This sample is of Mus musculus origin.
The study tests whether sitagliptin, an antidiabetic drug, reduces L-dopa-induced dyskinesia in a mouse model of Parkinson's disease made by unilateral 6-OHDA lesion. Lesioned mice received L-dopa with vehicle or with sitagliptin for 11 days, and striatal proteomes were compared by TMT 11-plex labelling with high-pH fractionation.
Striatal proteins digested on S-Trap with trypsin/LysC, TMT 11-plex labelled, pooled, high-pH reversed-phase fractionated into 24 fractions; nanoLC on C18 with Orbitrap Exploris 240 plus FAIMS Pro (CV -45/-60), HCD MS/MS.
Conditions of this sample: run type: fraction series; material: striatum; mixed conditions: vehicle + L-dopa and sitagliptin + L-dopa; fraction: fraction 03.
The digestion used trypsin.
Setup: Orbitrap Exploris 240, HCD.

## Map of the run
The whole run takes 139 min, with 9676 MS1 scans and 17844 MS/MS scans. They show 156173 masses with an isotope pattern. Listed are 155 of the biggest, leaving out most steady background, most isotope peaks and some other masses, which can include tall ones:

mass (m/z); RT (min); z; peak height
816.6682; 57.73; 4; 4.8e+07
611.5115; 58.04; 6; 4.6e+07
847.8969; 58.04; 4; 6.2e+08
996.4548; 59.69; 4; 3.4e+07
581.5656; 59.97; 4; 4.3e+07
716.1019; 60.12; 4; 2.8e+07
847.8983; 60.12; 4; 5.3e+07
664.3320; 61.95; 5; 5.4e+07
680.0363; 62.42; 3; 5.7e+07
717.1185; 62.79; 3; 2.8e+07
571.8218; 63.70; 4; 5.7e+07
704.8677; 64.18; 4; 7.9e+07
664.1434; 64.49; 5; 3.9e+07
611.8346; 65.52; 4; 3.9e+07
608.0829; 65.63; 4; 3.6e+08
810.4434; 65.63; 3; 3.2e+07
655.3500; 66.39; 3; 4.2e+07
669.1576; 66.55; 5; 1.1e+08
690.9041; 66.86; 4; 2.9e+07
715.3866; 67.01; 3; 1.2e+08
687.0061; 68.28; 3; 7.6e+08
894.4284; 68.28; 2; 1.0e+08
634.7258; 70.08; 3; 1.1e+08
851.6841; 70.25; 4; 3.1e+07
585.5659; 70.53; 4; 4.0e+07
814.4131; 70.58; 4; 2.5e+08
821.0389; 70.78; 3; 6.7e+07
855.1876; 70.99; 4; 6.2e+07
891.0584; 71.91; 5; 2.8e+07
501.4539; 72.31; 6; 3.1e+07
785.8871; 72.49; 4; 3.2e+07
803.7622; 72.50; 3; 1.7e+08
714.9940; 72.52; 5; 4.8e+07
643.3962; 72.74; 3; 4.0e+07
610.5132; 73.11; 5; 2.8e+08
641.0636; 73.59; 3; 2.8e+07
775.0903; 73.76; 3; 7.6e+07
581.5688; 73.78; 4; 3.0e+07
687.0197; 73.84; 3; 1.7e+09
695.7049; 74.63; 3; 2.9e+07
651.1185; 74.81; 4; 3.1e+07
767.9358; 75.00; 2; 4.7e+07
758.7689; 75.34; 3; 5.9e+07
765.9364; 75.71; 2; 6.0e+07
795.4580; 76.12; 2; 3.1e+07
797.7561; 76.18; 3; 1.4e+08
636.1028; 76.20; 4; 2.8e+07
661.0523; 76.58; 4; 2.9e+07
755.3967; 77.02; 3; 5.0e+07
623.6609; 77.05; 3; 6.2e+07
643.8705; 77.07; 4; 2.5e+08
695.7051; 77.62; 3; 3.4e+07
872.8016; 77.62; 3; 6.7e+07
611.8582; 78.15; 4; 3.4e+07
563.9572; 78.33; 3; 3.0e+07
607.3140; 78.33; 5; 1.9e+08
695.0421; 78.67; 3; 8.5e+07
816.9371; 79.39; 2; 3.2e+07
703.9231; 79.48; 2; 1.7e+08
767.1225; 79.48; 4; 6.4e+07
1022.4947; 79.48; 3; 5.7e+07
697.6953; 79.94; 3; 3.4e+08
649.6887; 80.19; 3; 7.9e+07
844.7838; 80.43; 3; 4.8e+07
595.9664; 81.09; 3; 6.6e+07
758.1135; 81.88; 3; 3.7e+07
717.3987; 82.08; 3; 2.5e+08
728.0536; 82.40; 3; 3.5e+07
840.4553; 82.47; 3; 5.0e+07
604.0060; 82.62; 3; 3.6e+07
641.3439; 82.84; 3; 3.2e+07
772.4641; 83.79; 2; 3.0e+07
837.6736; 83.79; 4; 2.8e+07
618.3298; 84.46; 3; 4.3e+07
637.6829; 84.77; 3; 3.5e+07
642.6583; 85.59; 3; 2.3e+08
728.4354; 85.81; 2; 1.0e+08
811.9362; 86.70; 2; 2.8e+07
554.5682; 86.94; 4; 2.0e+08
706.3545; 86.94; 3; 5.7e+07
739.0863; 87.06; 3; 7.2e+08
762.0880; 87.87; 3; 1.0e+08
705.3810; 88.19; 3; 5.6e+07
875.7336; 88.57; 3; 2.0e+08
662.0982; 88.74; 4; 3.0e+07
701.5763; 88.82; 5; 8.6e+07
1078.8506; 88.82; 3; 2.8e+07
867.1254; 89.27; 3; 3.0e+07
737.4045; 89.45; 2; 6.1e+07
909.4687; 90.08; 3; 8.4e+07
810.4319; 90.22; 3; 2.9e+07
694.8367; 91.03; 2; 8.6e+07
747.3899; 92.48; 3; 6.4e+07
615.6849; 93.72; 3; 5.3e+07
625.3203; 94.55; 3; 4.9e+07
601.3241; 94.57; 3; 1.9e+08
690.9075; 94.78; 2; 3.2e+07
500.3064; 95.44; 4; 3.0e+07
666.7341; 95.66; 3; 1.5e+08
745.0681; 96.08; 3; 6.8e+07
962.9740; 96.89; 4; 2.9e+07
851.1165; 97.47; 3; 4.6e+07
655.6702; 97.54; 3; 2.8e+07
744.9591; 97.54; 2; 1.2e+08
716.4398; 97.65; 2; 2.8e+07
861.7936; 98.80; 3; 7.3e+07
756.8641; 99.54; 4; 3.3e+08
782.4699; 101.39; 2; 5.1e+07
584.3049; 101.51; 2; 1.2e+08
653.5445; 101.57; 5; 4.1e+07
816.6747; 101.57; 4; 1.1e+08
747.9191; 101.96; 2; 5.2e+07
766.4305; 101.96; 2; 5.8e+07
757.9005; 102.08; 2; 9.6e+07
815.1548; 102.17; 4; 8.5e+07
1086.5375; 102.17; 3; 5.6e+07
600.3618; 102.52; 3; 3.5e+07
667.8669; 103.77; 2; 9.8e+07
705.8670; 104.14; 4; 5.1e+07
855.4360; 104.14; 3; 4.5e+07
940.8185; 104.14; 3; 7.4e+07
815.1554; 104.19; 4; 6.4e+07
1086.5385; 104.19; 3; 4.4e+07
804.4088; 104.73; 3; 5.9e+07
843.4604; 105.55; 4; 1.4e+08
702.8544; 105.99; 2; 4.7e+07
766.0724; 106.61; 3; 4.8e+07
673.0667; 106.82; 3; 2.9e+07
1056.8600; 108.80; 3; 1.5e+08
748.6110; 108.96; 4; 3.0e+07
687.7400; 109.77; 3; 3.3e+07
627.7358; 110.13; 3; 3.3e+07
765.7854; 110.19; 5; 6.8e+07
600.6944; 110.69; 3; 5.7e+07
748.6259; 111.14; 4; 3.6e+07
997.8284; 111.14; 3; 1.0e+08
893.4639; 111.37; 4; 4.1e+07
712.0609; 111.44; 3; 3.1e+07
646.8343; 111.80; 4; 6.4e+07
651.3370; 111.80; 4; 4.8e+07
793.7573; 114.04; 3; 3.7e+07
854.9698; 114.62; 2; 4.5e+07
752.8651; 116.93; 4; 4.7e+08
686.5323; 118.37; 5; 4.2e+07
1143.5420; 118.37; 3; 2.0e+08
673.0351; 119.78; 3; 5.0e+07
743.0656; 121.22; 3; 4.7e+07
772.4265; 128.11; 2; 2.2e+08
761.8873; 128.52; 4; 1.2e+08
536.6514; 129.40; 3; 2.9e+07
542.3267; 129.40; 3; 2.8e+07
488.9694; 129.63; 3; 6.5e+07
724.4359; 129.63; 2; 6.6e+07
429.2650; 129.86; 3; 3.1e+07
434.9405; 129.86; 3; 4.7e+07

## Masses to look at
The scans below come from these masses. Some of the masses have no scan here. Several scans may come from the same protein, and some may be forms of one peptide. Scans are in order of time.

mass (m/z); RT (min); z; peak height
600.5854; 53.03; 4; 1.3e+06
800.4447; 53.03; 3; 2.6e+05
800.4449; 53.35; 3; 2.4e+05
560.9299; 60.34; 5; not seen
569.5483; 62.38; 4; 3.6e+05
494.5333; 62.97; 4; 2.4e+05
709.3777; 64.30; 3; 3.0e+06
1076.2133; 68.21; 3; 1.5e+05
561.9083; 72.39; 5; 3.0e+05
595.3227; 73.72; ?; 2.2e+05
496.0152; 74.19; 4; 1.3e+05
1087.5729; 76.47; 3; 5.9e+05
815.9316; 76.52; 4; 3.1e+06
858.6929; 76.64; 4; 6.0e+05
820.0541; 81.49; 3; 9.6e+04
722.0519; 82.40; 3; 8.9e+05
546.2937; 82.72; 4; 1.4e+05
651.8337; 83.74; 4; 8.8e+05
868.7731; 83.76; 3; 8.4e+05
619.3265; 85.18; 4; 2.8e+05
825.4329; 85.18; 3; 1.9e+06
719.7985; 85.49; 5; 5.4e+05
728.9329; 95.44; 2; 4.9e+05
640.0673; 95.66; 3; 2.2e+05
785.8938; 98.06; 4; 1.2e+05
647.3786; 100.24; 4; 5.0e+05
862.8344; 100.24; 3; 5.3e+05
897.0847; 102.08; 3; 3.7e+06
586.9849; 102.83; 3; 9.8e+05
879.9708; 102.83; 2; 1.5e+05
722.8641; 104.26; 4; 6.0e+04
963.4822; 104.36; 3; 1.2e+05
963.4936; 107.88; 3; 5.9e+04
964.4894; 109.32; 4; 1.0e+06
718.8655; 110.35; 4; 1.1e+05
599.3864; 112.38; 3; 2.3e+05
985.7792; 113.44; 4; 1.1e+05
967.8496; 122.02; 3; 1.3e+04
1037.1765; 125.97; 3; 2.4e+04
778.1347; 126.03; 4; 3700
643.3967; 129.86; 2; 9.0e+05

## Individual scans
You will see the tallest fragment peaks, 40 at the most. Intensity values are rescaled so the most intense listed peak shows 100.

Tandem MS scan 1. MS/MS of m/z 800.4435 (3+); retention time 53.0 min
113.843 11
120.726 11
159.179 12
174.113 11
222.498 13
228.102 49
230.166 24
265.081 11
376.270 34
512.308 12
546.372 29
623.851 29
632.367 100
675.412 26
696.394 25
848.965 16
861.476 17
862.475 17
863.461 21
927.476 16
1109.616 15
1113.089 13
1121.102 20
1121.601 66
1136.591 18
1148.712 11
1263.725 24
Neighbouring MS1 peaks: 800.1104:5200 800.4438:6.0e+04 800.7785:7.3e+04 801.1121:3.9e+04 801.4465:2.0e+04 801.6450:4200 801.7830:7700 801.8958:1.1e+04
Ion assignments: b6²⁺ (632.37), y1 (376.27), b6-NH3²⁺ (623.85), y3 (546.37), y4 (675.41), b7²⁺ (696.39), tag ion (230.17), b6 (1263.73), y8 (1136.59), y6+i (862.48), y6 (861.48), b11²⁺ (927.48), b5 (1148.71)
Suggested sequence: (tmt)-K(tmt)REIYDQFGEEGLK(tmt)
Probability correct: 99%
Source protein: DnaJ homolog subfamily B member 4 (Dnajb4, Q9D832)

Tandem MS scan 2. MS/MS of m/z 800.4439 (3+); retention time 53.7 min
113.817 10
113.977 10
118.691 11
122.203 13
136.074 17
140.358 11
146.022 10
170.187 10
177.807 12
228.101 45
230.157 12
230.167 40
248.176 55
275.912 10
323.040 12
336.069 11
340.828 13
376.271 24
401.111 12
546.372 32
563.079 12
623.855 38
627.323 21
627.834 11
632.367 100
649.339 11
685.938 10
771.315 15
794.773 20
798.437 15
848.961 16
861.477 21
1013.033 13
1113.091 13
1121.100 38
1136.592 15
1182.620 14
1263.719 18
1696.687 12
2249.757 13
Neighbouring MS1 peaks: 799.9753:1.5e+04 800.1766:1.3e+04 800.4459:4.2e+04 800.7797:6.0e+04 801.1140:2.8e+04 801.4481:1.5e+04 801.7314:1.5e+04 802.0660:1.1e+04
Same precursor as scan 1. The peaks in common include scan 1's b6, b6²⁺, y1, y3, y6 and y8.
Ion assignments: b6²⁺ (632.37), tag ion (230.17), b6-NH3²⁺ (623.86), y3 (546.37), y1 (376.27), y6 (861.48), precursor-NH3³⁺ (794.77), b6 (1263.72), Y immonium (136.07), y8 (1136.59), b9²⁺ (798.44)
Suggested sequence: (tmt)-K(tmt)REIYDQFGEEGLK(tmt)
Probability correct: 90%
Source protein: DnaJ homolog subfamily B member 4 (Dnajb4, Q9D832)

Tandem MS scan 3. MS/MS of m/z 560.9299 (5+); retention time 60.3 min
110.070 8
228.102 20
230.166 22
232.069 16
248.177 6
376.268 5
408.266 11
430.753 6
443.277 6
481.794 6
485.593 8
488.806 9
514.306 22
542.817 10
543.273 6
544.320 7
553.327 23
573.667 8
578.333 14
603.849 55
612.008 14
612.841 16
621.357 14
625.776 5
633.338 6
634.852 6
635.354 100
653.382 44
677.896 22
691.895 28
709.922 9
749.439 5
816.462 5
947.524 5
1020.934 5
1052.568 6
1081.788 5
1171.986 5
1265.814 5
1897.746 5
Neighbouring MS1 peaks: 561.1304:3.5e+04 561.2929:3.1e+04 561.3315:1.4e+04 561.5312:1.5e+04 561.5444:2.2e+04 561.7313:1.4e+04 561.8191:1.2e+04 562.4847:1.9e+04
Ion assignments: b8²⁺ (635.35), y6²⁺ (603.85), y7²⁺ (653.38), b9²⁺ (691.90), y5²⁺ (553.33), b5²⁺ (514.31), tag ion (230.17), b7²⁺ (578.33), b3²⁺ (408.27), b6²⁺ (542.82), y8²⁺ (709.92), y4²⁺ (488.81), y5-H2O²⁺ (544.32), y1 (376.27)
Suggested sequence: (tmt)-DLK(tmt)PN(deam)GANILVTEENK(tmt)K(tmt)
Probability correct: 98%
Source protein: E3 ubiquitin-protein ligase HUWE1 (Huwe1, Q7TMY8)

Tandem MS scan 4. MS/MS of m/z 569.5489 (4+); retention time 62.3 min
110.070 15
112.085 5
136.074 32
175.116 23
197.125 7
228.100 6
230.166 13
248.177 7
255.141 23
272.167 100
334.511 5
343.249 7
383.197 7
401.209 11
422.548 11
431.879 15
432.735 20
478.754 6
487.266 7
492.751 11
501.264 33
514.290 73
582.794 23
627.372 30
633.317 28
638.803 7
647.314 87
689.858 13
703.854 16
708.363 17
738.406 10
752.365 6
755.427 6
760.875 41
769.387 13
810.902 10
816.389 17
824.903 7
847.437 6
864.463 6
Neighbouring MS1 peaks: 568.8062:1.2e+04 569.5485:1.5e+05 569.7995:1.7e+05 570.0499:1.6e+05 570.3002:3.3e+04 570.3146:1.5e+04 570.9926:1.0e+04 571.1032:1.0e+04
Ion assignments: y2 (272.17), b8²⁺ (647.31), y4 (514.29), b10²⁺ (760.88), b6²⁺ (501.26), Y immonium (136.07), y5 (627.37), y2-NH3 (255.14), y1 (175.12), b7²⁺ (582.79), b5²⁺ (432.74), b11-NH3²⁺ (816.39), b4 (708.36), b9²⁺ (703.85), H immonium (110.07), b8³⁺ (431.88), tag ion (230.17), y3 (401.21), b6-NH3²⁺ (492.75), y6-NH3 (738.41), b8-NH3²⁺ (638.80), b1 (343.25), b11²⁺ (824.90), y3-H2O (383.20), b10-NH3²⁺ (752.37), b5-NH3 (847.44), y6 (755.43), b5 (864.46), b6³⁺ (334.51), R-NH3 immonium (112.09)
Suggested sequence: (tmt)-LYSDRHYELNQLLEPR
Probability correct: 99%
Source protein: Nuclear pore complex protein Nup98-Nup96 (Nup98, Q6PFD9)

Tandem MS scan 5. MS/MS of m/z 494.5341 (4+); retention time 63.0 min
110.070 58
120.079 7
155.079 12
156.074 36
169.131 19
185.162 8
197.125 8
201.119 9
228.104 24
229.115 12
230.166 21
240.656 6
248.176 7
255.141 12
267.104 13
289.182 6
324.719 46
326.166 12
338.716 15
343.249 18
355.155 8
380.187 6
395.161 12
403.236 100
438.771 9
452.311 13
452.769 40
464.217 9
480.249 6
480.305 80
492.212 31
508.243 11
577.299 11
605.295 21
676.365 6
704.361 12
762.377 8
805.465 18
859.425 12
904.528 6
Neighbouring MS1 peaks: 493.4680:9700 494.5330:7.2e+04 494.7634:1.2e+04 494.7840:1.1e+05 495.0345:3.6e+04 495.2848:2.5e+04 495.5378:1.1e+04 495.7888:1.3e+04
Ion assignments: b5²⁺ (403.24), b2 (480.31), H immonium (110.07), b6²⁺ (452.77), y1 (156.07), int. PGAEH (492.21), int. PGAEHI (605.30), tag ion (230.17), int. PV-CO (169.13), b5 (805.47), b1 (343.25), b4²⁺ (338.72), int. EH (267.10), a2 (452.31), int. PVE (326.17), int. GAEH (395.16), int. PG (155.08), y8 (859.43), y2 (255.14), int. VE (229.12), int. VE-CO (201.12), int. PV (197.13), y7 (762.38), int. PGAE (355.16), int. EHI (380.19), b3²⁺ (289.18), b6 (904.53), b2²⁺ (240.66)
Suggested sequence: (tmt)-IHPVEVLVPGAEHIVH
Probability correct: 99%
Source protein: Neural cell adhesion molecule L1-like protein (Chl1, P70232)

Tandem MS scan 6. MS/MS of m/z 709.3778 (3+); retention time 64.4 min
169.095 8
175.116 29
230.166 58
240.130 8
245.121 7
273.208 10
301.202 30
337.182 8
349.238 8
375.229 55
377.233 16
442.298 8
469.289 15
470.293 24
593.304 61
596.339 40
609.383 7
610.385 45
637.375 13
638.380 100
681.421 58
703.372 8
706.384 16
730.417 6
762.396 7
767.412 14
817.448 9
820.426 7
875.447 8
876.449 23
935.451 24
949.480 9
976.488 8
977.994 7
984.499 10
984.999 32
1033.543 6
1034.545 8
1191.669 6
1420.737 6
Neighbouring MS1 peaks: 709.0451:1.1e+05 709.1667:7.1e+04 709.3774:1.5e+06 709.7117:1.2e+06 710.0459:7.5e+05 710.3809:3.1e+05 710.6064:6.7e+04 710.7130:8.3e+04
Ion assignments: b3 (593.30), tag ion (230.17), y3 (375.23), y9²⁺ (596.34), y1 (175.12), b6 (935.45), b12²⁺ (876.45), b4 (706.38), b1 (377.23), y12²⁺ (767.41), a1 (349.24), y14²⁺ (875.45), precursor-H2O³⁺ (703.37), y2-NH3 (245.12), b5 (820.43), b10²⁺ (762.40), y9 (1191.67), y11 (1420.74)
Suggested sequence: (tmt)-FTDINDSSGK(tmt)LDLSR
Probability correct: 99%
Source protein: WW domain-containing oxidoreductase (Wwox, Q91WL8)

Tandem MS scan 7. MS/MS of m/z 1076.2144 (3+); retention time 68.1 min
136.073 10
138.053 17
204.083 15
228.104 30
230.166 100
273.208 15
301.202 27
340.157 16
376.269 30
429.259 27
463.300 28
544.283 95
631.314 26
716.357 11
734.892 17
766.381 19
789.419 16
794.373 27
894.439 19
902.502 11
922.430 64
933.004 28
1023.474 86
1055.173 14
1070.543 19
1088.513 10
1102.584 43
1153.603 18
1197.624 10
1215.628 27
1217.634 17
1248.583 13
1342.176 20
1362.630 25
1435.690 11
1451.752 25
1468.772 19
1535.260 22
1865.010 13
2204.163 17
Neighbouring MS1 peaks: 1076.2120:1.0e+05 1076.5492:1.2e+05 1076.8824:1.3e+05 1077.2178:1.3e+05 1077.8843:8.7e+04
Ion assignments: tag ion (230.17), b3 (544.28), b7 (1023.47), b6 (922.43), y17²⁺ (1102.58), y1 (376.27), y14²⁺ (933.00), y2 (463.30), y8 (1215.63), b1 (301.20), b5 (794.37), b2 (429.26), b4 (631.31), b10 (1362.63), y10-NH3 (1451.75), y21²⁺ (1342.18), y10 (1468.77), precursor-NH3³⁺ (1070.54), a6 (894.44), a5 (766.38), y10²⁺ (734.89), y17 (2204.16), int. PQN (340.16), y4 (789.42), a1 (273.21), y14 (1865.01), b9 (1248.58), y5 (902.50), Y immonium (136.07), y8-H2O (1197.62)
Suggested sequence: (tmt)-AQDSYQTPQNPSIVPRPSELYYSK(tmt)
Probability correct: 99%
Source protein: Serine/threonine-protein kinase SMG1 (Smg1, Q8BKX6)

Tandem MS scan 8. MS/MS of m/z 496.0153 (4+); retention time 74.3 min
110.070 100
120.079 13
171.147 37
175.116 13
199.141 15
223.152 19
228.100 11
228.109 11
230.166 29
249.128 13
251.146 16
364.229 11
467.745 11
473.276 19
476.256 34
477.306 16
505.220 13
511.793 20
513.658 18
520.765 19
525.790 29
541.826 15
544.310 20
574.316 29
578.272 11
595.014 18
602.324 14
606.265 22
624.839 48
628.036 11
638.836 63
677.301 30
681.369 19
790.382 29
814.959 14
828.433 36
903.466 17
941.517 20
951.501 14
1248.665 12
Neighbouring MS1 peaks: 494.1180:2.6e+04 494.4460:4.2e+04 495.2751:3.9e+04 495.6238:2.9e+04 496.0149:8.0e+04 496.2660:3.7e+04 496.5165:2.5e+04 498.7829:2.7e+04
Ion assignments: H immonium (110.07), y7 (828.43), b4 (677.30), b5 (790.38), tag ion (230.17), b3 (606.27), y8 (941.52), y5 (544.31), int. LH-CO (223.15), y4 (473.28), b7²⁺ (520.77), y6 (681.37), b6 (903.47), int. LH (251.15), F immonium (120.08), y1 (175.12), b2 (505.22), int. LLH (364.23), a3 (578.27)
Suggested sequence: (tmt)-DC(cam)TALLHLFHAAVQR
Probability correct: 99%
Source protein: FAD synthase (Flad1, Q8R123)

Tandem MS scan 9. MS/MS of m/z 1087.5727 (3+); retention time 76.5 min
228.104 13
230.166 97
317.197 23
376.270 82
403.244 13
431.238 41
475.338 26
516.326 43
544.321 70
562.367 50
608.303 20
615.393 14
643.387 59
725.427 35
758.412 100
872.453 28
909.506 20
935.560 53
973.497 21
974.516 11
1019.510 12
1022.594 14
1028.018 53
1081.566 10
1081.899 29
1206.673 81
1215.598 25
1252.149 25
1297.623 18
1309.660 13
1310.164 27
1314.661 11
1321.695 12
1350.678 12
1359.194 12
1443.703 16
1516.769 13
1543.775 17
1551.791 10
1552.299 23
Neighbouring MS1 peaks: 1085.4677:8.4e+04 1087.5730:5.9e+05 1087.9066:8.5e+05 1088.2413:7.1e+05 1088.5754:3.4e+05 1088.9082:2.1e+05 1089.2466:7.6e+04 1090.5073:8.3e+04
Ion assignments: b5 (758.41), tag ion (230.17), y1 (376.27), y9 (1206.67), b3 (544.32), b4 (643.39), y6 (935.56), b16²⁺ (1028.02), y3 (562.37), a3 (516.33), b2 (431.24), y4 (725.43), precursor-NH3³⁺ (1081.90), b6 (872.45), y21²⁺+i (1310.16), y2 (475.34), b9 (1215.60), y20²⁺ (1252.15), b1 (317.20), b7 (973.50), y14²⁺ (909.51), b11 (1443.70), a4 (615.39), y7 (1022.59), y21²⁺ (1309.66), a2 (403.24), b16-NH3²⁺ (1019.51), y10 (1321.70), y22-NH3²⁺ (1350.68), y22²⁺ (1359.19), b10 (1314.66), precursor-H2O³⁺ (1081.57)
Suggested sequence: (tmt)-SNLVDNTNQVEVLQRDPSSPLYSVK(tmt)
Probability correct: 99%
Source protein: ATP-dependent RNA helicase DDX19A (Ddx19a, Q61655)

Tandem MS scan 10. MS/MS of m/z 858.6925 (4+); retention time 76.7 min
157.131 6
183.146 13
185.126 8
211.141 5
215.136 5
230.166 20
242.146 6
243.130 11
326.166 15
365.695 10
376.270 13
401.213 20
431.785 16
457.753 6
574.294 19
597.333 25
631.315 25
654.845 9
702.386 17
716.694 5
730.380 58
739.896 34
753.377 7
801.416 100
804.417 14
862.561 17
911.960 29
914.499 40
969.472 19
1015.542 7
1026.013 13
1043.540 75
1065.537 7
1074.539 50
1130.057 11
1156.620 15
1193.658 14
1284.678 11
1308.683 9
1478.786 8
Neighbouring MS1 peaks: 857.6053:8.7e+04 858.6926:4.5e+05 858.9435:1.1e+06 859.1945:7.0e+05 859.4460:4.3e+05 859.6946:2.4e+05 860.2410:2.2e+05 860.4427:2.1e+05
Ion assignments: b6 (801.42), b8 (1043.54), b5 (730.38), y15²⁺ (1074.54), b7 (914.50), y9²⁺ (739.90), y12²⁺ (911.96), y6²⁺ (597.33), b4 (631.32), tag ion (230.17), y13²⁺ (969.47), b3 (574.29), y8-H2O²⁺ (702.39), y3 (862.56), y3²⁺ (431.79), int. PLN(deam) (326.17), b9 (1156.62), y6 (1193.66), y10²⁺ (804.42), int. PL-CO (183.15), y14²⁺ (1026.01), y1 (376.27), int. LE (243.13), b10 (1284.68), y16-NH3²⁺ (1130.06), y7 (1308.68), y7²⁺ (654.85), y9 (1478.79), int. AL (185.13), a8 (1015.54), y15-H2O²⁺ (1065.54), int. AL-CO (157.13), int. IQ (242.15), int. PL (211.14), int. LE-CO (215.14), y15³⁺ (716.69)
Suggested sequence: (tmt)-TQDGVALEIQPLN(deam)SQEGLDSEDK(tmt)EK(tmt)
Probability correct: 85%
Source protein: Plasma membrane calcium-transporting ATPase 4 (Atp2b4, Q6Q477)

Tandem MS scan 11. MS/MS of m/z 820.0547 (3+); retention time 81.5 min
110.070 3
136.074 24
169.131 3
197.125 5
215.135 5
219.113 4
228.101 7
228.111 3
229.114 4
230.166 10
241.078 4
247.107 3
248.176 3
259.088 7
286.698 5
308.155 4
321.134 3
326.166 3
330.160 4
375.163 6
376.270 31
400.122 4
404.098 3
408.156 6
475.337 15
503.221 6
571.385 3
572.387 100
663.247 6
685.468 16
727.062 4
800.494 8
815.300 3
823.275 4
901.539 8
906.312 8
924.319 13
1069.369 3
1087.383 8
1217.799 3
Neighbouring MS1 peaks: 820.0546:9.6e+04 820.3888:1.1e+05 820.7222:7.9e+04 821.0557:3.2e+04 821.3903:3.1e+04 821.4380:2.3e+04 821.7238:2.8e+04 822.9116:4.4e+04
Ion assignments: y3 (572.39), y1 (376.27), Y immonium (136.07), y4 (685.47), y2 (475.34), b7 (924.32), tag ion (230.17), b8 (1087.38), y6 (901.54), b7-H2O (906.31), y5 (800.49), int. EE (259.09), b4 (503.22), b3 (375.16), b5 (663.25), y3²⁺ (286.70), int. PV (197.13), int. IT (215.14), int. VE (229.11), int. EE-H2O (241.08), a2 (219.11), b6 (823.28), int. ITD (330.16), int. PV-CO (169.13), b2 (247.11), b8-H2O (1069.37), int. DLP (326.17)
Suggested sequence: M(ox)VQQC(cam)C(cam)TYVEEITDLPVK(tmt)
Probability correct: 99%
Source protein: 26S proteasome non-ATPase regulatory subunit 12 (Psmd12, Q9D8W5)

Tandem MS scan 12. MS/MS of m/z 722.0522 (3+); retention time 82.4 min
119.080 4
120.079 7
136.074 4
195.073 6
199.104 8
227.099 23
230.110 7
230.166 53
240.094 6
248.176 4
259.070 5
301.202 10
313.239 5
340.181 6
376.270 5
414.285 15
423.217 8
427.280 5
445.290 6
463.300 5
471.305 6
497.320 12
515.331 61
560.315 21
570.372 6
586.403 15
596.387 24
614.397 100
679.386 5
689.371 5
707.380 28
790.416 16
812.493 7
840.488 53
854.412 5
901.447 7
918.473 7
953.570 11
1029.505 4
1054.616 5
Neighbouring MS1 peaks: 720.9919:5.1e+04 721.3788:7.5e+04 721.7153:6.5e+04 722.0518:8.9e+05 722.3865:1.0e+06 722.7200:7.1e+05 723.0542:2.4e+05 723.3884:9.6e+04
Ion assignments: b4 (614.40), b3 (515.33), b6 (840.49), tag ion (230.17), y4 (707.38), b4-H2O (596.39), int. PE (227.10), y3 (560.32), y5-CH4SO (790.42), a4 (586.40), b2 (414.29), b3-H2O (497.32), b7 (953.57), b1 (301.20), int. PE-CO (199.10), int. TQ (230.11), y6-CH4SO (918.47), a6 (812.49), F immonium (120.08), y2 (445.29), int. PEL (340.18), y2-H2O (427.28), y1 (376.27), y5 (854.41), y4-H2O (689.37), b8 (1054.62)
Suggested sequence: (tmt)-ALTVPELTQQM(ox)FDS(-h2o)K(tmt)
Probability correct: 55%
Lower-ranked matches: (tmt)-ALTVPELTQQM(ox)FD(-h2o)SK(tmt) (prob. 30%)
Positional isomers that this scan does not fully resolve.
Source protein: Tubulin beta-2A chain (Tubb2a, Q7TMM9) (or a close relative)

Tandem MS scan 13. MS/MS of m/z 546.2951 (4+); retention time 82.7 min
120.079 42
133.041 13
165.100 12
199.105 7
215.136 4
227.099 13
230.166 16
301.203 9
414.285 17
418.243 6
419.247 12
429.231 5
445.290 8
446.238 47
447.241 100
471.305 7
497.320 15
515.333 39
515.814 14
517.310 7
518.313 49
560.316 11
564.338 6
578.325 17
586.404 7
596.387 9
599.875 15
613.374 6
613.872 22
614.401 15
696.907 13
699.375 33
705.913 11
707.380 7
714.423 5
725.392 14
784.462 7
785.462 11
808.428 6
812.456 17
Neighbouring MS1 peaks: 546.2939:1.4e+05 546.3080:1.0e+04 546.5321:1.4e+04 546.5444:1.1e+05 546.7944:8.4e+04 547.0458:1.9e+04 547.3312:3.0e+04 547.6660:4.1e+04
Ion assignments: F immonium (120.08), b3 (515.33), y3 (578.33), b2 (414.29), tag ion (230.17), b3-H2O (497.32), b4 (614.40), y4 (725.39), y3-H2O (560.32), b1 (301.20), b4-H2O (596.39), y2-H2O (445.29), a4 (586.40), y4-H2O (707.38), y5-CH4SO (808.43)
Suggested sequence: (tmt)-ALTVPELTQQM(ox)FDSK(tmt)
Probability correct: 90%
Source protein: Tubulin beta-2A chain (Tubb2a, Q7TMM9) (or a close relative)

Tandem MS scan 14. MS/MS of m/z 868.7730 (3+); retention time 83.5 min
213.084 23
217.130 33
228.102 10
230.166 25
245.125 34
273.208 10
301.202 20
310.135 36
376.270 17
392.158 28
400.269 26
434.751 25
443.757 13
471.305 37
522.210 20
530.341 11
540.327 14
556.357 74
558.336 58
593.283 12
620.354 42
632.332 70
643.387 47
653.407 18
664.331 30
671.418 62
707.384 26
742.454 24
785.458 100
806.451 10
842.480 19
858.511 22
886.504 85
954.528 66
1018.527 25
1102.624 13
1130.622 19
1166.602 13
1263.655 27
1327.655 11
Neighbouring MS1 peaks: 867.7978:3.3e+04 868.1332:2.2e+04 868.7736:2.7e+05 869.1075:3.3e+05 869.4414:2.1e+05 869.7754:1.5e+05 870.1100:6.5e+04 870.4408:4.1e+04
Ion assignments: b6 (785.46), b7 (886.50), y3-CH4SO (556.36), y10-CH4SO²⁺ (632.33), y7-CH4SO (954.53), b5 (671.42), b4 (558.34), y4-CH4SO (643.39), y3 (620.35), b3 (471.31), int. PPD (310.14), int. PF (245.13), int. PF-CO (217.13), y10²⁺ (664.33), int. PFM(ox) (392.16), y10-CH4SO (1263.66), b2 (400.27), y4 (707.38), y7 (1018.53), tag ion (230.17), y5-CH4SO (742.45), int. PD (213.08), a7 (858.51), b1 (301.20), int. PPDPD (522.21), b9 (1130.62), b5-H2O (653.41), y1 (376.27), b4-H2O (540.33), y9-CH4SO (1166.60), a9 (1102.62), y10 (1327.66), a4 (530.34), y5 (806.45), a1 (273.21)
Suggested sequence: (tmt)-AVASLNTPFM(ox)PPDPDVSPM(ox)K(tmt)
Probability correct: 99%
Source protein: Bifunctional epoxide hydrolase 2 (Ephx2, P34914)

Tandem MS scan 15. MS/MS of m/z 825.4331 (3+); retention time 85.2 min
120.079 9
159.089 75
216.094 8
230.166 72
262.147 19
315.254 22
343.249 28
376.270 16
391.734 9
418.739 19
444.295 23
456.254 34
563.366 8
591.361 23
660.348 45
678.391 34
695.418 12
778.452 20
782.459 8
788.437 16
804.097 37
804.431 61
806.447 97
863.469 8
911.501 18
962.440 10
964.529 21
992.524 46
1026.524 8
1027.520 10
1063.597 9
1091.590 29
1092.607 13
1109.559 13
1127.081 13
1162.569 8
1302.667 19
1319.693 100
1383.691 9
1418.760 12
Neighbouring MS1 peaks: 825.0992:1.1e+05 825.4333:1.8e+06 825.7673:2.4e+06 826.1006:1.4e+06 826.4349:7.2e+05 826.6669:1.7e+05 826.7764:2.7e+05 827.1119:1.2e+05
Ion assignments: y9-CH4SO (1319.69), b5 (806.45), W immonium (159.09), tag ion (230.17), precursor-CH4SO³⁺+i (804.43), b6 (992.52), precursor-CH4SO³⁺ (804.10), b4 (678.39), y5²⁺ (456.25), b7 (1091.59), b1 (343.25), b3 (591.36), b2 (444.30), a1 (315.25), a6 (964.53), a5 (778.45), y5 (911.50), y1 (376.27), b5-H2O (788.44), y7-CH4SO (1109.56), y10-CH4SO (1418.76), y6+i (1027.52), y4²⁺ (391.73), y9 (1383.69), F immonium (120.08), a7 (1063.60), a3 (563.37), y4 (782.46), int. SQ (216.09), y6 (1026.52)
Suggested sequence: (tmt)-ITFSQWVPLM(ox)DESYRK(tmt)
Probability correct: 99%
Source protein: Bifunctional epoxide hydrolase 2 (Ephx2, P34914)

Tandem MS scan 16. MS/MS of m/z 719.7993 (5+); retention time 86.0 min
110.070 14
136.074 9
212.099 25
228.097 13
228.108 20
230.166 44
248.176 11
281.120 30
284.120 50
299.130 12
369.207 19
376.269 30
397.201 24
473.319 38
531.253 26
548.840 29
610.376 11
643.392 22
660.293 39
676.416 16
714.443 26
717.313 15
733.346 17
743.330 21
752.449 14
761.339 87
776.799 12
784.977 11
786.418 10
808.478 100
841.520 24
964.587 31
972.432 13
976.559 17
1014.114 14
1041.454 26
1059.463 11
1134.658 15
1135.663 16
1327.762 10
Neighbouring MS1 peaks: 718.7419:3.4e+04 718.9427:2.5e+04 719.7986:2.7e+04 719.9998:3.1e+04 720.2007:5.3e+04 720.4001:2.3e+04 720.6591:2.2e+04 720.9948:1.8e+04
Ion assignments: y15³⁺ (808.48), b5 (761.34), int. PAD (284.12), tag ion (230.17), b4 (660.29), y2 (473.32), y10²⁺ (964.59), int. PNS-H2O (281.12), y1 (376.27), y5²⁺ (548.84), b8-H2O (1041.45), b3 (531.25), int. PN (212.10), y8²⁺ (841.52), int. IPAD (397.20), y10³⁺ (643.39), b5-H2O (743.33), int. SIPA (369.21), a5 (733.35), y11³⁺ (676.42), y11²⁺ (1014.11), H immonium (110.07), y13³⁺ (752.45), b7 (972.43), int. PNS (299.13), y7²⁺ (784.98), b8 (1059.46), y3 (610.38)
Suggested sequence: (tmt)-EGDETPNSIPADIVFVIK(tmt)DK(tmt)EHPK(tmt)
Probability correct: 99%
Source protein: DnaJ homolog subfamily B member 4 (Dnajb4, Q9D832)

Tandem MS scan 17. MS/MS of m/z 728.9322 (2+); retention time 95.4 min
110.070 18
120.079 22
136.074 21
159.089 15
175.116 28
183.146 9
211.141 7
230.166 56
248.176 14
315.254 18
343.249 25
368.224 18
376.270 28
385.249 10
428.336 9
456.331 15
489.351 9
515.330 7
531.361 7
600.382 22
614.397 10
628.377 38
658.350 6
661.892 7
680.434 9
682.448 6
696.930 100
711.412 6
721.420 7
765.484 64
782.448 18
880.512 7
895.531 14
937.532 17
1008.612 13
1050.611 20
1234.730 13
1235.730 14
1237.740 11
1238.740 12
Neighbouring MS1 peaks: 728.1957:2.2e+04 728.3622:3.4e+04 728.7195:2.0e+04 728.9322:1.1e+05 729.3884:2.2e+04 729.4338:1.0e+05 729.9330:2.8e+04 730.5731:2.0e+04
Ion assignments: precursor-CH4SO²⁺ (696.93), y7-CH4SO (765.48), tag ion (230.17), b4 (628.38), y1 (175.12), b1 (343.25), a4 (600.38), y10-CH4SO (1050.61), y3-NH3 (368.22), a1 (315.25), b6-CH4SO (782.45), y9-CH4SO (937.53), b2 (456.33), b7-CH4SO (895.53), b8-CH4SO (1008.61), y3 (385.25), a2 (428.34), y8-CH4SO (880.51), y6 (682.45), b5-CH4SO (711.41)
Suggested sequence: (tmt)-LIGN(deam)M(ox)ALLPLR
Probability correct: 98%
Source protein: Actin-related protein 2/3 complex subunit 3 (Arpc3, Q9JM76)

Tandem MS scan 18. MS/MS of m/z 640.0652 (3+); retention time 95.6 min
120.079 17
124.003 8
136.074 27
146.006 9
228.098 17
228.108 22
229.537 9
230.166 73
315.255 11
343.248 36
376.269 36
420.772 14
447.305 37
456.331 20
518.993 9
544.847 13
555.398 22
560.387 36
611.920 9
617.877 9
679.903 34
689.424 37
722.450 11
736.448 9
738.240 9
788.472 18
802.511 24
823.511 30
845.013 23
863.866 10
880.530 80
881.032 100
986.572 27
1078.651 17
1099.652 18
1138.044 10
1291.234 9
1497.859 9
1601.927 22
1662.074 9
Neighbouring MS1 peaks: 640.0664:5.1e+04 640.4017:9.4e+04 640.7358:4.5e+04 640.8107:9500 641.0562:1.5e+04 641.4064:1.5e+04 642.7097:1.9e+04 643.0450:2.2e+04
Ion assignments: tag ion (230.17), y4 (689.42), y2 (447.31), y1 (376.27), y3 (560.39), b1 (343.25), b9²⁺ (679.90), b5-NH3 (823.51), Y immonium (136.07), b6-NH3 (986.57), y5 (802.51), b3 (555.40), b2 (456.33), b7-NH3 (1099.65), y11²⁺ (788.47), y7 (1078.65), b5²⁺ (420.77), a1 (315.26), y8²⁺ (617.88), b10²⁺ (736.45)
Suggested sequence: (tmt)-ILVERYLIEIAK(tmt)
Probability correct: 99%
Source protein: IST1 homolog (Ist1, Q9CX00)

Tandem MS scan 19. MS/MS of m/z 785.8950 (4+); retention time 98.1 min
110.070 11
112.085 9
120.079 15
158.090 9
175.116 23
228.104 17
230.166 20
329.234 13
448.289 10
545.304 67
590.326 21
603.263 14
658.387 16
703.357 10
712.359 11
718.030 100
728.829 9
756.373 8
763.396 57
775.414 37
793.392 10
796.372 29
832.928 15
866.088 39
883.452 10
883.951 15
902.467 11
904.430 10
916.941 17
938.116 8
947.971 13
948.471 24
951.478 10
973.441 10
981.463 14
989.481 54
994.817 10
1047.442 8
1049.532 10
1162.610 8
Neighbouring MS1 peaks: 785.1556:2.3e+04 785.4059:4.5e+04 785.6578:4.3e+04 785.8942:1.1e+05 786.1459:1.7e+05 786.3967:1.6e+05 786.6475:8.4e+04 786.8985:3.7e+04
Ion assignments: y18³⁺ (718.03), b3 (545.30), y7 (763.40), b7 (989.48), y22³⁺ (866.09), y13²⁺ (775.41), b12²⁺ (796.37), y16²⁺+i (948.47), y1 (175.12), y10²⁺ (590.33), tag ion (230.17), b14²⁺ (916.94), b4 (658.39), F immonium (120.08), y14²⁺ (832.93), y15²⁺+i (883.95), b15²⁺ (981.46), y16²⁺ (947.97), b1 (329.23), y8-NH3 (902.47), y23³⁺ (904.43), y9-NH3 (1049.53), b18³⁺ (793.39), y15²⁺ (883.45), R-NH3 immonium (112.09), y1-NH3 (158.09), y19³⁺ (756.37), y10-NH3 (1162.61), y24³⁺ (938.12)
Suggested sequence: (tmt)-VTN(deam)LSEDTRETDLQELFRPFGSISR
Probability correct: 98%
Source protein: Eukaryotic translation initiation factor 3 subunit G (Eif3g, Q9Z1D1)

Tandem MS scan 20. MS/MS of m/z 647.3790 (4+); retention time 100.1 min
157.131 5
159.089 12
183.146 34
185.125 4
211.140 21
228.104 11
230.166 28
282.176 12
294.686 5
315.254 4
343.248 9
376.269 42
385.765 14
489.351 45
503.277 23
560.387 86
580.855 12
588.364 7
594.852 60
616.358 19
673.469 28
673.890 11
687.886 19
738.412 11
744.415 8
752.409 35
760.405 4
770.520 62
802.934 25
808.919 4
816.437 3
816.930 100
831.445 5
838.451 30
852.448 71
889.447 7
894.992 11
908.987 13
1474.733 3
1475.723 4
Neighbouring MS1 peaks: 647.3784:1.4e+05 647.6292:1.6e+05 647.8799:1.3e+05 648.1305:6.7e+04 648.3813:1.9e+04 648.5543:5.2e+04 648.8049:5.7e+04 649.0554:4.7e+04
Ion assignments: b9²⁺ (816.93), y3 (560.39), b10²⁺ (852.45), y5 (770.52), b6²⁺ (594.85), y2 (489.35), y1 (376.27), b8²⁺ (752.41), int. IP-CO (183.15), tag ion (230.17), y4 (673.47), b2 (503.28), int. IP (211.14), b3 (616.36), b7²⁺ (687.89), y5²⁺ (385.77), b11²⁺ (908.99), W immonium (159.09), int. AIP (282.18), b1 (343.25), b4 (744.42), a3 (588.36), b5 (831.45), int. AI-CO (157.13), int. SK(tmt)WE (760.41), a1 (315.25), int. AI (185.13)
Suggested sequence: (tmt)-LC(cam)IQSK(tmt)WEEAIPLALK(tmt)
Probability correct: 99%
Source protein: Leukotriene A-4 hydrolase (Lta4h, P24527)

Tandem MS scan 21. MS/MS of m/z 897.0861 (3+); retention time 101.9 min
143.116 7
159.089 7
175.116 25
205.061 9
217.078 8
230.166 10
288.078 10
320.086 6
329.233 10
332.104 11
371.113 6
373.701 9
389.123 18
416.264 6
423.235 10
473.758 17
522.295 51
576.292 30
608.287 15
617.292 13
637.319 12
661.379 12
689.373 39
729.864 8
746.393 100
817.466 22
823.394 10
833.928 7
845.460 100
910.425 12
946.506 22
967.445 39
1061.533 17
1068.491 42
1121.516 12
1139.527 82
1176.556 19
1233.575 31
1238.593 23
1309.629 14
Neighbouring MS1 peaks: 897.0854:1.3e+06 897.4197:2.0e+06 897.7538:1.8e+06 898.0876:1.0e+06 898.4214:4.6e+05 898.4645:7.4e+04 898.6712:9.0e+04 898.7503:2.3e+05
Ion assignments: b6 (845.46), b5 (746.39), y10 (1139.53), y4 (522.30), y9 (1068.49), b4 (689.37), y8 (967.45), b10 (1233.58), b3 (576.29), y1 (175.12), y11 (1238.59), a6 (817.47), b7 (946.51), b9 (1176.56), int. TDDG (389.12), b8 (1061.53), y12 (1309.63), y7 (910.43), a4 (661.38), y5 (637.32), y10-H2O (1121.52), int. TDD (332.10), int. DDG (288.08), b1 (329.23), y6 (823.39), tag ion (230.17), int. GM(ox) (205.06), int. TD (217.08), W immonium (159.09), b2 (416.26), int. DGM(ox) (320.09)
Suggested sequence: (tmt)-VSC(cam)LGVTDDGM(ox)AVATGSWDSFLR
Probability correct: 99%
Source protein: Guanine nucleotide-binding protein subunit beta-4 (Gnb4, P29387)

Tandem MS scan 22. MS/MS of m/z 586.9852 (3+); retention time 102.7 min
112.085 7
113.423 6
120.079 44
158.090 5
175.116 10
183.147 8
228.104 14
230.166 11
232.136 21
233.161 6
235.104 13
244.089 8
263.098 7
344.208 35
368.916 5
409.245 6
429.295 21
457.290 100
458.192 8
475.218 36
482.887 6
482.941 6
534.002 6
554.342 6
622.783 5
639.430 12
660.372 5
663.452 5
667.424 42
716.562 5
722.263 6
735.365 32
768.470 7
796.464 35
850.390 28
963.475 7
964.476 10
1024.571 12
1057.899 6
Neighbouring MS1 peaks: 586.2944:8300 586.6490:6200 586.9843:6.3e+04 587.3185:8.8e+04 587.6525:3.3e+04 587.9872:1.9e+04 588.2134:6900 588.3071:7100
Ion assignments: b2 (457.29), F immonium (120.08), b4 (667.42), y4 (475.22), b5 (796.46), b1 (344.21), y6 (735.37), y7 (850.39), y2 (232.14), a2 (429.30), int. DF-CO (235.10), a4 (639.43), b7 (1024.57), tag ion (230.17), y1 (175.12), int. NE (244.09), y4-NH3 (458.19), R-NH3 immonium (112.09), int. DF (263.10), a5 (768.47), y8 (963.48), b3 (554.34), y1-NH3 (158.09)
Suggested sequence: (tmt)-NLPLELDFLNEGR
Probability correct: 99%
Source protein: AarF domain-containing protein kinase 1 (Adck1, Q9D0L4)

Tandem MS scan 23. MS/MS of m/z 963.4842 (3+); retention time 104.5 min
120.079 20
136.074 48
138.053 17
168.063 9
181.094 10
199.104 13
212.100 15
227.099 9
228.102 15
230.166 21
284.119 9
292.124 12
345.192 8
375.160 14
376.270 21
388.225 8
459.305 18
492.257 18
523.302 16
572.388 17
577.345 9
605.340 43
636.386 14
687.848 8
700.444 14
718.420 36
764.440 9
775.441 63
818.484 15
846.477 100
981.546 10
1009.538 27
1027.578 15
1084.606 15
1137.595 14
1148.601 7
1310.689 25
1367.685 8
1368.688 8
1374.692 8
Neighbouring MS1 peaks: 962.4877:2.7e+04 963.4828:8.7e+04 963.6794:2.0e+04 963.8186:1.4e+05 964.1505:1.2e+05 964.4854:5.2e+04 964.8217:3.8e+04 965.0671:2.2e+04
Ion assignments: b6 (846.48), b5 (775.44), Y immonium (136.07), b3 (605.34), b4 (718.42), b7 (1009.54), y10-CH4SO (1310.69), tag ion (230.17), y1 (376.27), F immonium (120.08), b2 (492.26), y2-CH4SO (459.31), y3-CH4SO (572.39), y2 (523.30), y8-CH4SO (1084.61), a6 (818.48), y7-CH4SO (1027.58), y4-CH4SO (700.44), b8 (1137.60), y3 (636.39), int. PT (199.10), int. YQ (292.12), a7 (981.55), int. PT-H2O (181.09), int. PEG (284.12), y4 (764.44), a3 (577.35), int. PE (227.10), b10+i (1368.69), b10 (1367.69), y10²⁺ (687.85), b1 (345.19), y10 (1374.69), y8 (1148.60)
Suggested sequence: (tmt)-DFLLGAYQTEFPEGPTEQLM(ox)K(tmt)
Probability correct: 99%
Source protein: Bifunctional epoxide hydrolase 2 (Ephx2, P34914)

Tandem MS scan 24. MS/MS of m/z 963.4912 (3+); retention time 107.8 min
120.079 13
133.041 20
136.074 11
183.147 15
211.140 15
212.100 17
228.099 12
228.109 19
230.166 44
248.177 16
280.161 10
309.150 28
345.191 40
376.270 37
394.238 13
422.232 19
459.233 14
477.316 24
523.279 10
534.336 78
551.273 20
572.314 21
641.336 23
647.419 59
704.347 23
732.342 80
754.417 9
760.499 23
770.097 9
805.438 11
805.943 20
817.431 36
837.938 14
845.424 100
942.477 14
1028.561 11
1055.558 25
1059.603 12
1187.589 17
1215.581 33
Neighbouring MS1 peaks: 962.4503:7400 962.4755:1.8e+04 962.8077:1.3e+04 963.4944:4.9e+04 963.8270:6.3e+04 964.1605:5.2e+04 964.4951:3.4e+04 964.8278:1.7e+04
Ion assignments: b5 (845.42), b4 (732.34), y3 (534.34), y4 (647.42), tag ion (230.17), b1 (345.19), y1 (376.27), a5 (817.43), b8 (1215.58), int. PPN (309.15), b7 (1055.56), y2 (477.32), y5 (760.50), a4 (704.35), b3 (572.31), int. PPNIE (551.27), C(cam) immonium (133.04), int. PPNI (422.23), a8 (1187.59), int. PN (212.10), int. LP-CO (183.15), int. LP (211.14), b2 (459.23), b6 (942.48), y8-CH4SO (1059.60)
Suggested sequence: (tmt)-N(deam)NLC(cam)LPIC(cam)PPNIESM(ox)EILGTK(tmt)
Probability correct: 90%
Lower-ranked matches: (tmt)-NN(deam)LC(cam)LPIC(cam)PPNIESM(ox)EILGTK(tmt) (prob. 5%)
Positional isomers that this scan does not fully resolve.
Source protein: Lymphocyte antigen 6A-2/6E-1 (Ly6a, P05533)

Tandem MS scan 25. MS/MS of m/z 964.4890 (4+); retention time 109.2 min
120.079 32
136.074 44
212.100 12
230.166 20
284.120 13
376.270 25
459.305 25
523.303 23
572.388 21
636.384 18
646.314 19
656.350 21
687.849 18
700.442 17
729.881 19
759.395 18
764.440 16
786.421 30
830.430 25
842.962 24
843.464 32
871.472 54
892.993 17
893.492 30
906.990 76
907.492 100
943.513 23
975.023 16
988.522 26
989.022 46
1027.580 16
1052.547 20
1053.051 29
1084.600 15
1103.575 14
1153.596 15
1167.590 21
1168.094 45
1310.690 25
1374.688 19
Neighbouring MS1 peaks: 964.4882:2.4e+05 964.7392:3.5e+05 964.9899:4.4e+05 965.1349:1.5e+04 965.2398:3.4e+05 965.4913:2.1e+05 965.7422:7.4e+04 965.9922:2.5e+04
Compared with scan 23, this peptide measures about 966.50 Da heavier. Recurring here: scan 23's y1, y2, y3, y4, y10 and y10²⁺.
Ion assignments: b15²⁺+i (907.49), b15²⁺ (906.99), b14²⁺ (871.47), b16²⁺+i (989.02), b19²⁺+i (1168.09), Y immonium (136.07), F immonium (120.08), b13²⁺+i (843.46), b12²⁺ (786.42), b17²⁺+i (1053.05), b16²⁺ (988.52), b6 (830.43), y2-CH4SO (459.31), y10-CH4SO (1310.69), y1 (376.27), b13²⁺ (842.96), y2 (523.30), b7 (943.51), b10²⁺ (656.35), b19²⁺ (1167.59), y3-CH4SO (572.39), tag ion (230.17), b17²⁺ (1052.55), y10 (1374.69), b11²⁺ (729.88), b4 (646.31), y3 (636.38), y10²⁺ (687.85), b5 (759.40), y4-CH4SO (700.44), y4 (764.44), y7-CH4SO (1027.58), y8-CH4SO (1084.60), int. PEG (284.12)
Suggested sequence: (tmt)-SEEALALPRDFLLGAYQTEFPEGPTEQLM(ox)K(tmt)
Probability correct: 99%
Source protein: Bifunctional epoxide hydrolase 2 (Ephx2, P34914)

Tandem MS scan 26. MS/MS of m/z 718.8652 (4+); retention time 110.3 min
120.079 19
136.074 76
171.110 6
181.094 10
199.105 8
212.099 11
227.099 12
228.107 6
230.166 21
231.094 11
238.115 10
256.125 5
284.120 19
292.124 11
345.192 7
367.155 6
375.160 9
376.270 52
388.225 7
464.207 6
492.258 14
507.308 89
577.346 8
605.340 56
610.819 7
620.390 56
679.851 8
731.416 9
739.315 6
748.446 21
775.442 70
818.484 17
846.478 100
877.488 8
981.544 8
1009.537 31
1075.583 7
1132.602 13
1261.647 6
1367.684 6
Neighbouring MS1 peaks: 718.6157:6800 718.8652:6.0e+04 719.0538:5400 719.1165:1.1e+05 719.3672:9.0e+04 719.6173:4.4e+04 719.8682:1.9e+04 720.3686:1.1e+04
Against scan 23, this peptide measures about 16.00 Da lighter. Recurring here: that scan's b1, b2, b3, b5, b6, b7, b10 and y1. Shifted by that mass, divided by the ion's charge: that scan's y2 to 507.31, y3 to 620.39, y4 to 748.45, y8 to 1132.60, y10²⁺ to 679.85.
Ion assignments: b6 (846.48), y2 (507.31), Y immonium (136.07), b5 (775.44), b3 (605.34), y3 (620.39), y1 (376.27), b7 (1009.54), tag ion (230.17), y4 (748.45), int. PEG (284.12), F immonium (120.08), a6 (818.48), b2 (492.26), y8 (1132.60), int. PE (227.10), int. YQ (292.12), int. TE (231.09), int. PT-H2O (181.09), int. GPT-H2O (238.12), y4-NH3 (731.42), int. PT (199.11), y10²⁺ (679.85), a7 (981.54), a3 (577.35), y5 (877.49), b1 (345.19), y7 (1075.58), int. LG (171.11), int. AYQT (464.21), b10 (1367.68), y9 (1261.65), int. GPT (256.13)
Suggested sequence: (tmt)-DFLLGAYQTEFPEGPTEQLMK(tmt)
Probability correct: 99%
Source protein: Bifunctional epoxide hydrolase 2 (Ephx2, P34914)

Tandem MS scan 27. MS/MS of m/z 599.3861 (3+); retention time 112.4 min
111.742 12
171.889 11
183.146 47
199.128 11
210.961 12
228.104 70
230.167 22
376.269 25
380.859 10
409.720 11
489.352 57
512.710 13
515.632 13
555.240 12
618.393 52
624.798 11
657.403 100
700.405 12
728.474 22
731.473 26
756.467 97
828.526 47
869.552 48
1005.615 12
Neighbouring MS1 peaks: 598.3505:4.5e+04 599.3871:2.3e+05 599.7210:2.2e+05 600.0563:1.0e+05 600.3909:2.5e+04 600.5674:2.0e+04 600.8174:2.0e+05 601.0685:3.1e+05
Ion assignments: b5 (657.40), b6 (756.47), y2 (489.35), y3 (618.39), b7 (869.55), y5 (828.53), y4 (731.47), y1 (376.27), tag ion (230.17), a6 (728.47)
Suggested sequence: (tmt)-ISIGGVLVPLELK(tmt)
Probability correct: 99%
Source protein: CB1 cannabinoid receptor-interacting protein 1 (Cnrip1, Q5M8N0)

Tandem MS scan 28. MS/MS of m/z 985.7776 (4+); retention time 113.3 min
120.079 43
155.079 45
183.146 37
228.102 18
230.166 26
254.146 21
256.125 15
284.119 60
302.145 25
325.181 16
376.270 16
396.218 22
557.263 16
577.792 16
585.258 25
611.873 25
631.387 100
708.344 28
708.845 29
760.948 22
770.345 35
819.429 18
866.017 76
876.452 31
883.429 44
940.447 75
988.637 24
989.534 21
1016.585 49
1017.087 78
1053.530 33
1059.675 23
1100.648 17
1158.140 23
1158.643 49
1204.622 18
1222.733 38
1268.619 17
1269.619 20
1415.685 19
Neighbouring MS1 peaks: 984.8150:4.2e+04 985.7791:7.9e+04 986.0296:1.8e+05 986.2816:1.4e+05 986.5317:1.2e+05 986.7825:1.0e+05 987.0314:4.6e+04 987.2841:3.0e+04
Ion assignments: y4 (631.39), y15²⁺+i (1017.09), y12²⁺ (866.02), b6 (940.45), int. PGE (284.12), y18²⁺+i (1158.64), y15²⁺ (1016.59), int. PG (155.08), b5 (883.43), F immonium (120.08), y7 (1222.73), b4 (770.35), b7 (1053.53), b6-CH4SO (876.45), tag ion (230.17), y7²⁺ (611.87), int. PGEPGF (585.26), int. PGF (302.15), y5 (988.64), y6 (1059.68), y18²⁺ (1158.14), int. PLNA (396.22), y10²⁺ (760.95), b7-CH4SO (989.53), b9+i (1269.62), b10 (1415.69), b5-CH4SO (819.43), b9-CH4SO (1204.62), b9 (1268.62), y1 (376.27), int. PLN (325.18), int. PAS (256.13)
Suggested sequence: (tmt)-EM(ox)YTLGITNFPIPGEPGFPLNAIYAK(tmt)PASK(tmt)
Probability correct: 90%
Source protein: Actin-related protein 2/3 complex subunit 3 (Arpc3, Q9JM76)

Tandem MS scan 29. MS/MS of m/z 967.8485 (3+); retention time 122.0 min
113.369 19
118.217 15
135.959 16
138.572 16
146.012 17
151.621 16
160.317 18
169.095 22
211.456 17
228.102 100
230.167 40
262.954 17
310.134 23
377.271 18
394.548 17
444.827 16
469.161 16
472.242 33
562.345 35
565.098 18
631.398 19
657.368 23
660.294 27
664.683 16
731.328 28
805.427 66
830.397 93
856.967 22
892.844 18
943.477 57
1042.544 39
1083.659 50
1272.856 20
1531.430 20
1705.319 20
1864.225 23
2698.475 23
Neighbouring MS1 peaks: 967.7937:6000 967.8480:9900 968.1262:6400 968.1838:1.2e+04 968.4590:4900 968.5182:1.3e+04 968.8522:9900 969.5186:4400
Ion assignments: none
Suggested sequence: not identified

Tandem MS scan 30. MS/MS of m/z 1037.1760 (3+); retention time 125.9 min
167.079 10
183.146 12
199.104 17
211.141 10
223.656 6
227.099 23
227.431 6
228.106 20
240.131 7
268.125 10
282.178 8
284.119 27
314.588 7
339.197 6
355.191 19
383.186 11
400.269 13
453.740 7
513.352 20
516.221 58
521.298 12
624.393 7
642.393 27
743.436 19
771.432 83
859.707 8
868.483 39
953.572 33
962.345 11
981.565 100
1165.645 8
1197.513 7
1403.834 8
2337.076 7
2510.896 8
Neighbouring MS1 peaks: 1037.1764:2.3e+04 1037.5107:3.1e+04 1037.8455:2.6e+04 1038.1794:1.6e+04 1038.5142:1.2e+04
Ion assignments: b7 (981.57), b5 (771.43), y5 (516.22), b6 (868.48), a7 (953.57), int. PEG (284.12), b4 (642.39), int. EP (227.10), b3 (513.35), a5 (743.44), int. EP-CO (199.10), b2 (400.27), int. PL-CO (183.15), int. PEGV (383.19), int. PL (211.14), b9 (1165.65), int. PLA (282.18), int. PLAG (339.20)
Suggested sequence: (tmt)-GILEEPLPSTSSEEEDPLAGISLPEGVD
Probability correct: 90%
Source protein: E3 ubiquitin-protein ligase HUWE1 (Huwe1, Q7TMY8)

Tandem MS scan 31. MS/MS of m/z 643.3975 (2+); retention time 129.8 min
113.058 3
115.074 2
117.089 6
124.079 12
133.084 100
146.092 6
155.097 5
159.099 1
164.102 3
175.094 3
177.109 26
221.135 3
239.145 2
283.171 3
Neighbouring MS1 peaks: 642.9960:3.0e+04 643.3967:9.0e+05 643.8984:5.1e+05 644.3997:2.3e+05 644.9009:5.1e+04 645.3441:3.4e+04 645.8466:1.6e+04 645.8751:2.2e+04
Ion assignments: none
Suggested sequence: unidentified

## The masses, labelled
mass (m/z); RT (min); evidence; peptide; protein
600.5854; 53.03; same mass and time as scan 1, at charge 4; (tmt)-K(tmt)REIYDQFGEEGLK(tmt); Dnajb4
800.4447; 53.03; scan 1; (tmt)-K(tmt)REIYDQFGEEGLK(tmt); Dnajb4
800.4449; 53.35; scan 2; (tmt)-K(tmt)REIYDQFGEEGLK(tmt); Dnajb4
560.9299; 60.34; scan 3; (tmt)-DLK(tmt)PN(deam)GANILVTEENK(tmt)K(tmt); Huwe1
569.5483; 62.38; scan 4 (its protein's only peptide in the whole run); (tmt)-LYSDRHYELNQLLEPR; Nup98 (rests on one peptide)
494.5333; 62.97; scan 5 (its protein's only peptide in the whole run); (tmt)-IHPVEVLVPGAEHIVH; Chl1 (rests on one peptide)
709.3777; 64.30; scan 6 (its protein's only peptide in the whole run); (tmt)-FTDINDSSGK(tmt)LDLSR; Wwox (rests on one peptide)
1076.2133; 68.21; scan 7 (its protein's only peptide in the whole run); (tmt)-AQDSYQTPQNPSIVPRPSELYYSK(tmt); Smg1 (rests on one peptide)
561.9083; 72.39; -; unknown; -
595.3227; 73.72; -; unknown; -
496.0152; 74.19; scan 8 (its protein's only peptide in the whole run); (tmt)-DC(cam)TALLHLFHAAVQR; Flad1 (rests on one peptide)
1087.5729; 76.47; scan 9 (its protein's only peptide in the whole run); (tmt)-SNLVDNTNQVEVLQRDPSSPLYSVK(tmt); Ddx19a (rests on one peptide)
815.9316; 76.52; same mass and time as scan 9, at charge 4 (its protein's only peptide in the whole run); (tmt)-SNLVDNTNQVEVLQRDPSSPLYSVK(tmt); Ddx19a (rests on one peptide)
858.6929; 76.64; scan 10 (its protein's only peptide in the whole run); (tmt)-TQDGVALEIQPLN(deam)SQEGLDSEDK(tmt)EK(tmt); Atp2b4 (rests on one peptide)
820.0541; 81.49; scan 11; M(ox)VQQC(cam)C(cam)TYVEEITDLPVK(tmt); Psmd12
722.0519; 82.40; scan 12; (tmt)-ALTVPELTQQM(ox)FDS(-h2o)K(tmt) (site uncertain); Tubb2a (or a close relative)
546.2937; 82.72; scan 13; (tmt)-ALTVPELTQQM(ox)FDSK(tmt); Tubb2a (or a close relative)
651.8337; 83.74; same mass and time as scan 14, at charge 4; (tmt)-AVASLNTPFM(ox)PPDPDVSPM(ox)K(tmt); Ephx2
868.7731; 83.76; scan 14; (tmt)-AVASLNTPFM(ox)PPDPDVSPM(ox)K(tmt); Ephx2
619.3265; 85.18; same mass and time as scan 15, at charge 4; (tmt)-ITFSQWVPLM(ox)DESYRK(tmt); Ephx2
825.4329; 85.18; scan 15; (tmt)-ITFSQWVPLM(ox)DESYRK(tmt); Ephx2
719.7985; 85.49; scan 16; (tmt)-EGDETPNSIPADIVFVIK(tmt)DK(tmt)EHPK(tmt); Dnajb4
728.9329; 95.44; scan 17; (tmt)-LIGN(deam)M(ox)ALLPLR; Arpc3
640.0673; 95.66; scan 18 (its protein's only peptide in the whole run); (tmt)-ILVERYLIEIAK(tmt); Ist1 (rests on one peptide)
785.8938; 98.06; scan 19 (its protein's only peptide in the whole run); (tmt)-VTN(deam)LSEDTRETDLQELFRPFGSISR; Eif3g (rests on one peptide)
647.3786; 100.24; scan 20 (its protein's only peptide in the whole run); (tmt)-LC(cam)IQSK(tmt)WEEAIPLALK(tmt); Lta4h (rests on one peptide)
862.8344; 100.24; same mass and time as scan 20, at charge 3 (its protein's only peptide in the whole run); (tmt)-LC(cam)IQSK(tmt)WEEAIPLALK(tmt); Lta4h (rests on one peptide)
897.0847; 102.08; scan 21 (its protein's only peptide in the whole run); (tmt)-VSC(cam)LGVTDDGM(ox)AVATGSWDSFLR; Gnb4 (rests on one peptide)
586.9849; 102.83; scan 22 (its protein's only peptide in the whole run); (tmt)-NLPLELDFLNEGR; Adck1 (rests on one peptide)
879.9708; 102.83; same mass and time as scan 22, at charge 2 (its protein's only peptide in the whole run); (tmt)-NLPLELDFLNEGR; Adck1 (rests on one peptide)
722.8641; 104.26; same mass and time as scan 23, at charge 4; (tmt)-DFLLGAYQTEFPEGPTEQLM(ox)K(tmt); Ephx2
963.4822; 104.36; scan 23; (tmt)-DFLLGAYQTEFPEGPTEQLM(ox)K(tmt); Ephx2
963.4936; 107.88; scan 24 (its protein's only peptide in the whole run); (tmt)-N(deam)NLC(cam)LPIC(cam)PPNIESM(ox)EILGTK(tmt) (site uncertain); Ly6a (rests on one peptide)
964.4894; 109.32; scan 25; (tmt)-SEEALALPRDFLLGAYQTEFPEGPTEQLM(ox)K(tmt); Ephx2
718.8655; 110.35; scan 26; (tmt)-DFLLGAYQTEFPEGPTEQLMK(tmt); Ephx2
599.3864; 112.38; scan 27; (tmt)-ISIGGVLVPLELK(tmt); Cnrip1
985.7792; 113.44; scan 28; (tmt)-EM(ox)YTLGITNFPIPGEPGFPLNAIYAK(tmt)PASK(tmt); Arpc3
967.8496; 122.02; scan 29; unknown; -
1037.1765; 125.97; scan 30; (tmt)-GILEEPLPSTSSEEEDPLAGISLPEGVD; Huwe1
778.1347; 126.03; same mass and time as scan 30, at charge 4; (tmt)-GILEEPLPSTSSEEEDPLAGISLPEGVD; Huwe1
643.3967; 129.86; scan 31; unknown; -

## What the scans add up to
- Scans 1, 2 and 16: 2 peptides of DnaJ homolog subfamily B member 4 (Dnajb4, Q9D832). These scans cover residues 60-73 and 219-242 of its 337 residues.
- Scans 3 and 30: 2 peptides of E3 ubiquitin-protein ligase HUWE1 (Huwe1, Q7TMY8). These scans cover residues 2942-2969 and 4191-4207 of its 4377 residues.
- Scans 14, 15, 23, 25 and 26: 4 peptides of Bifunctional epoxide hydrolase 2 (Ephx2, P34914). These scans cover residues 26-55, 58-73 and 352-371 of its 554 residues.
- Scans 17 and 28: 2 peptides of Actin-related protein 2/3 complex subunit 3 (Arpc3, Q9JM76). These scans cover residues 15-25 and 94-123 of its 178 residues.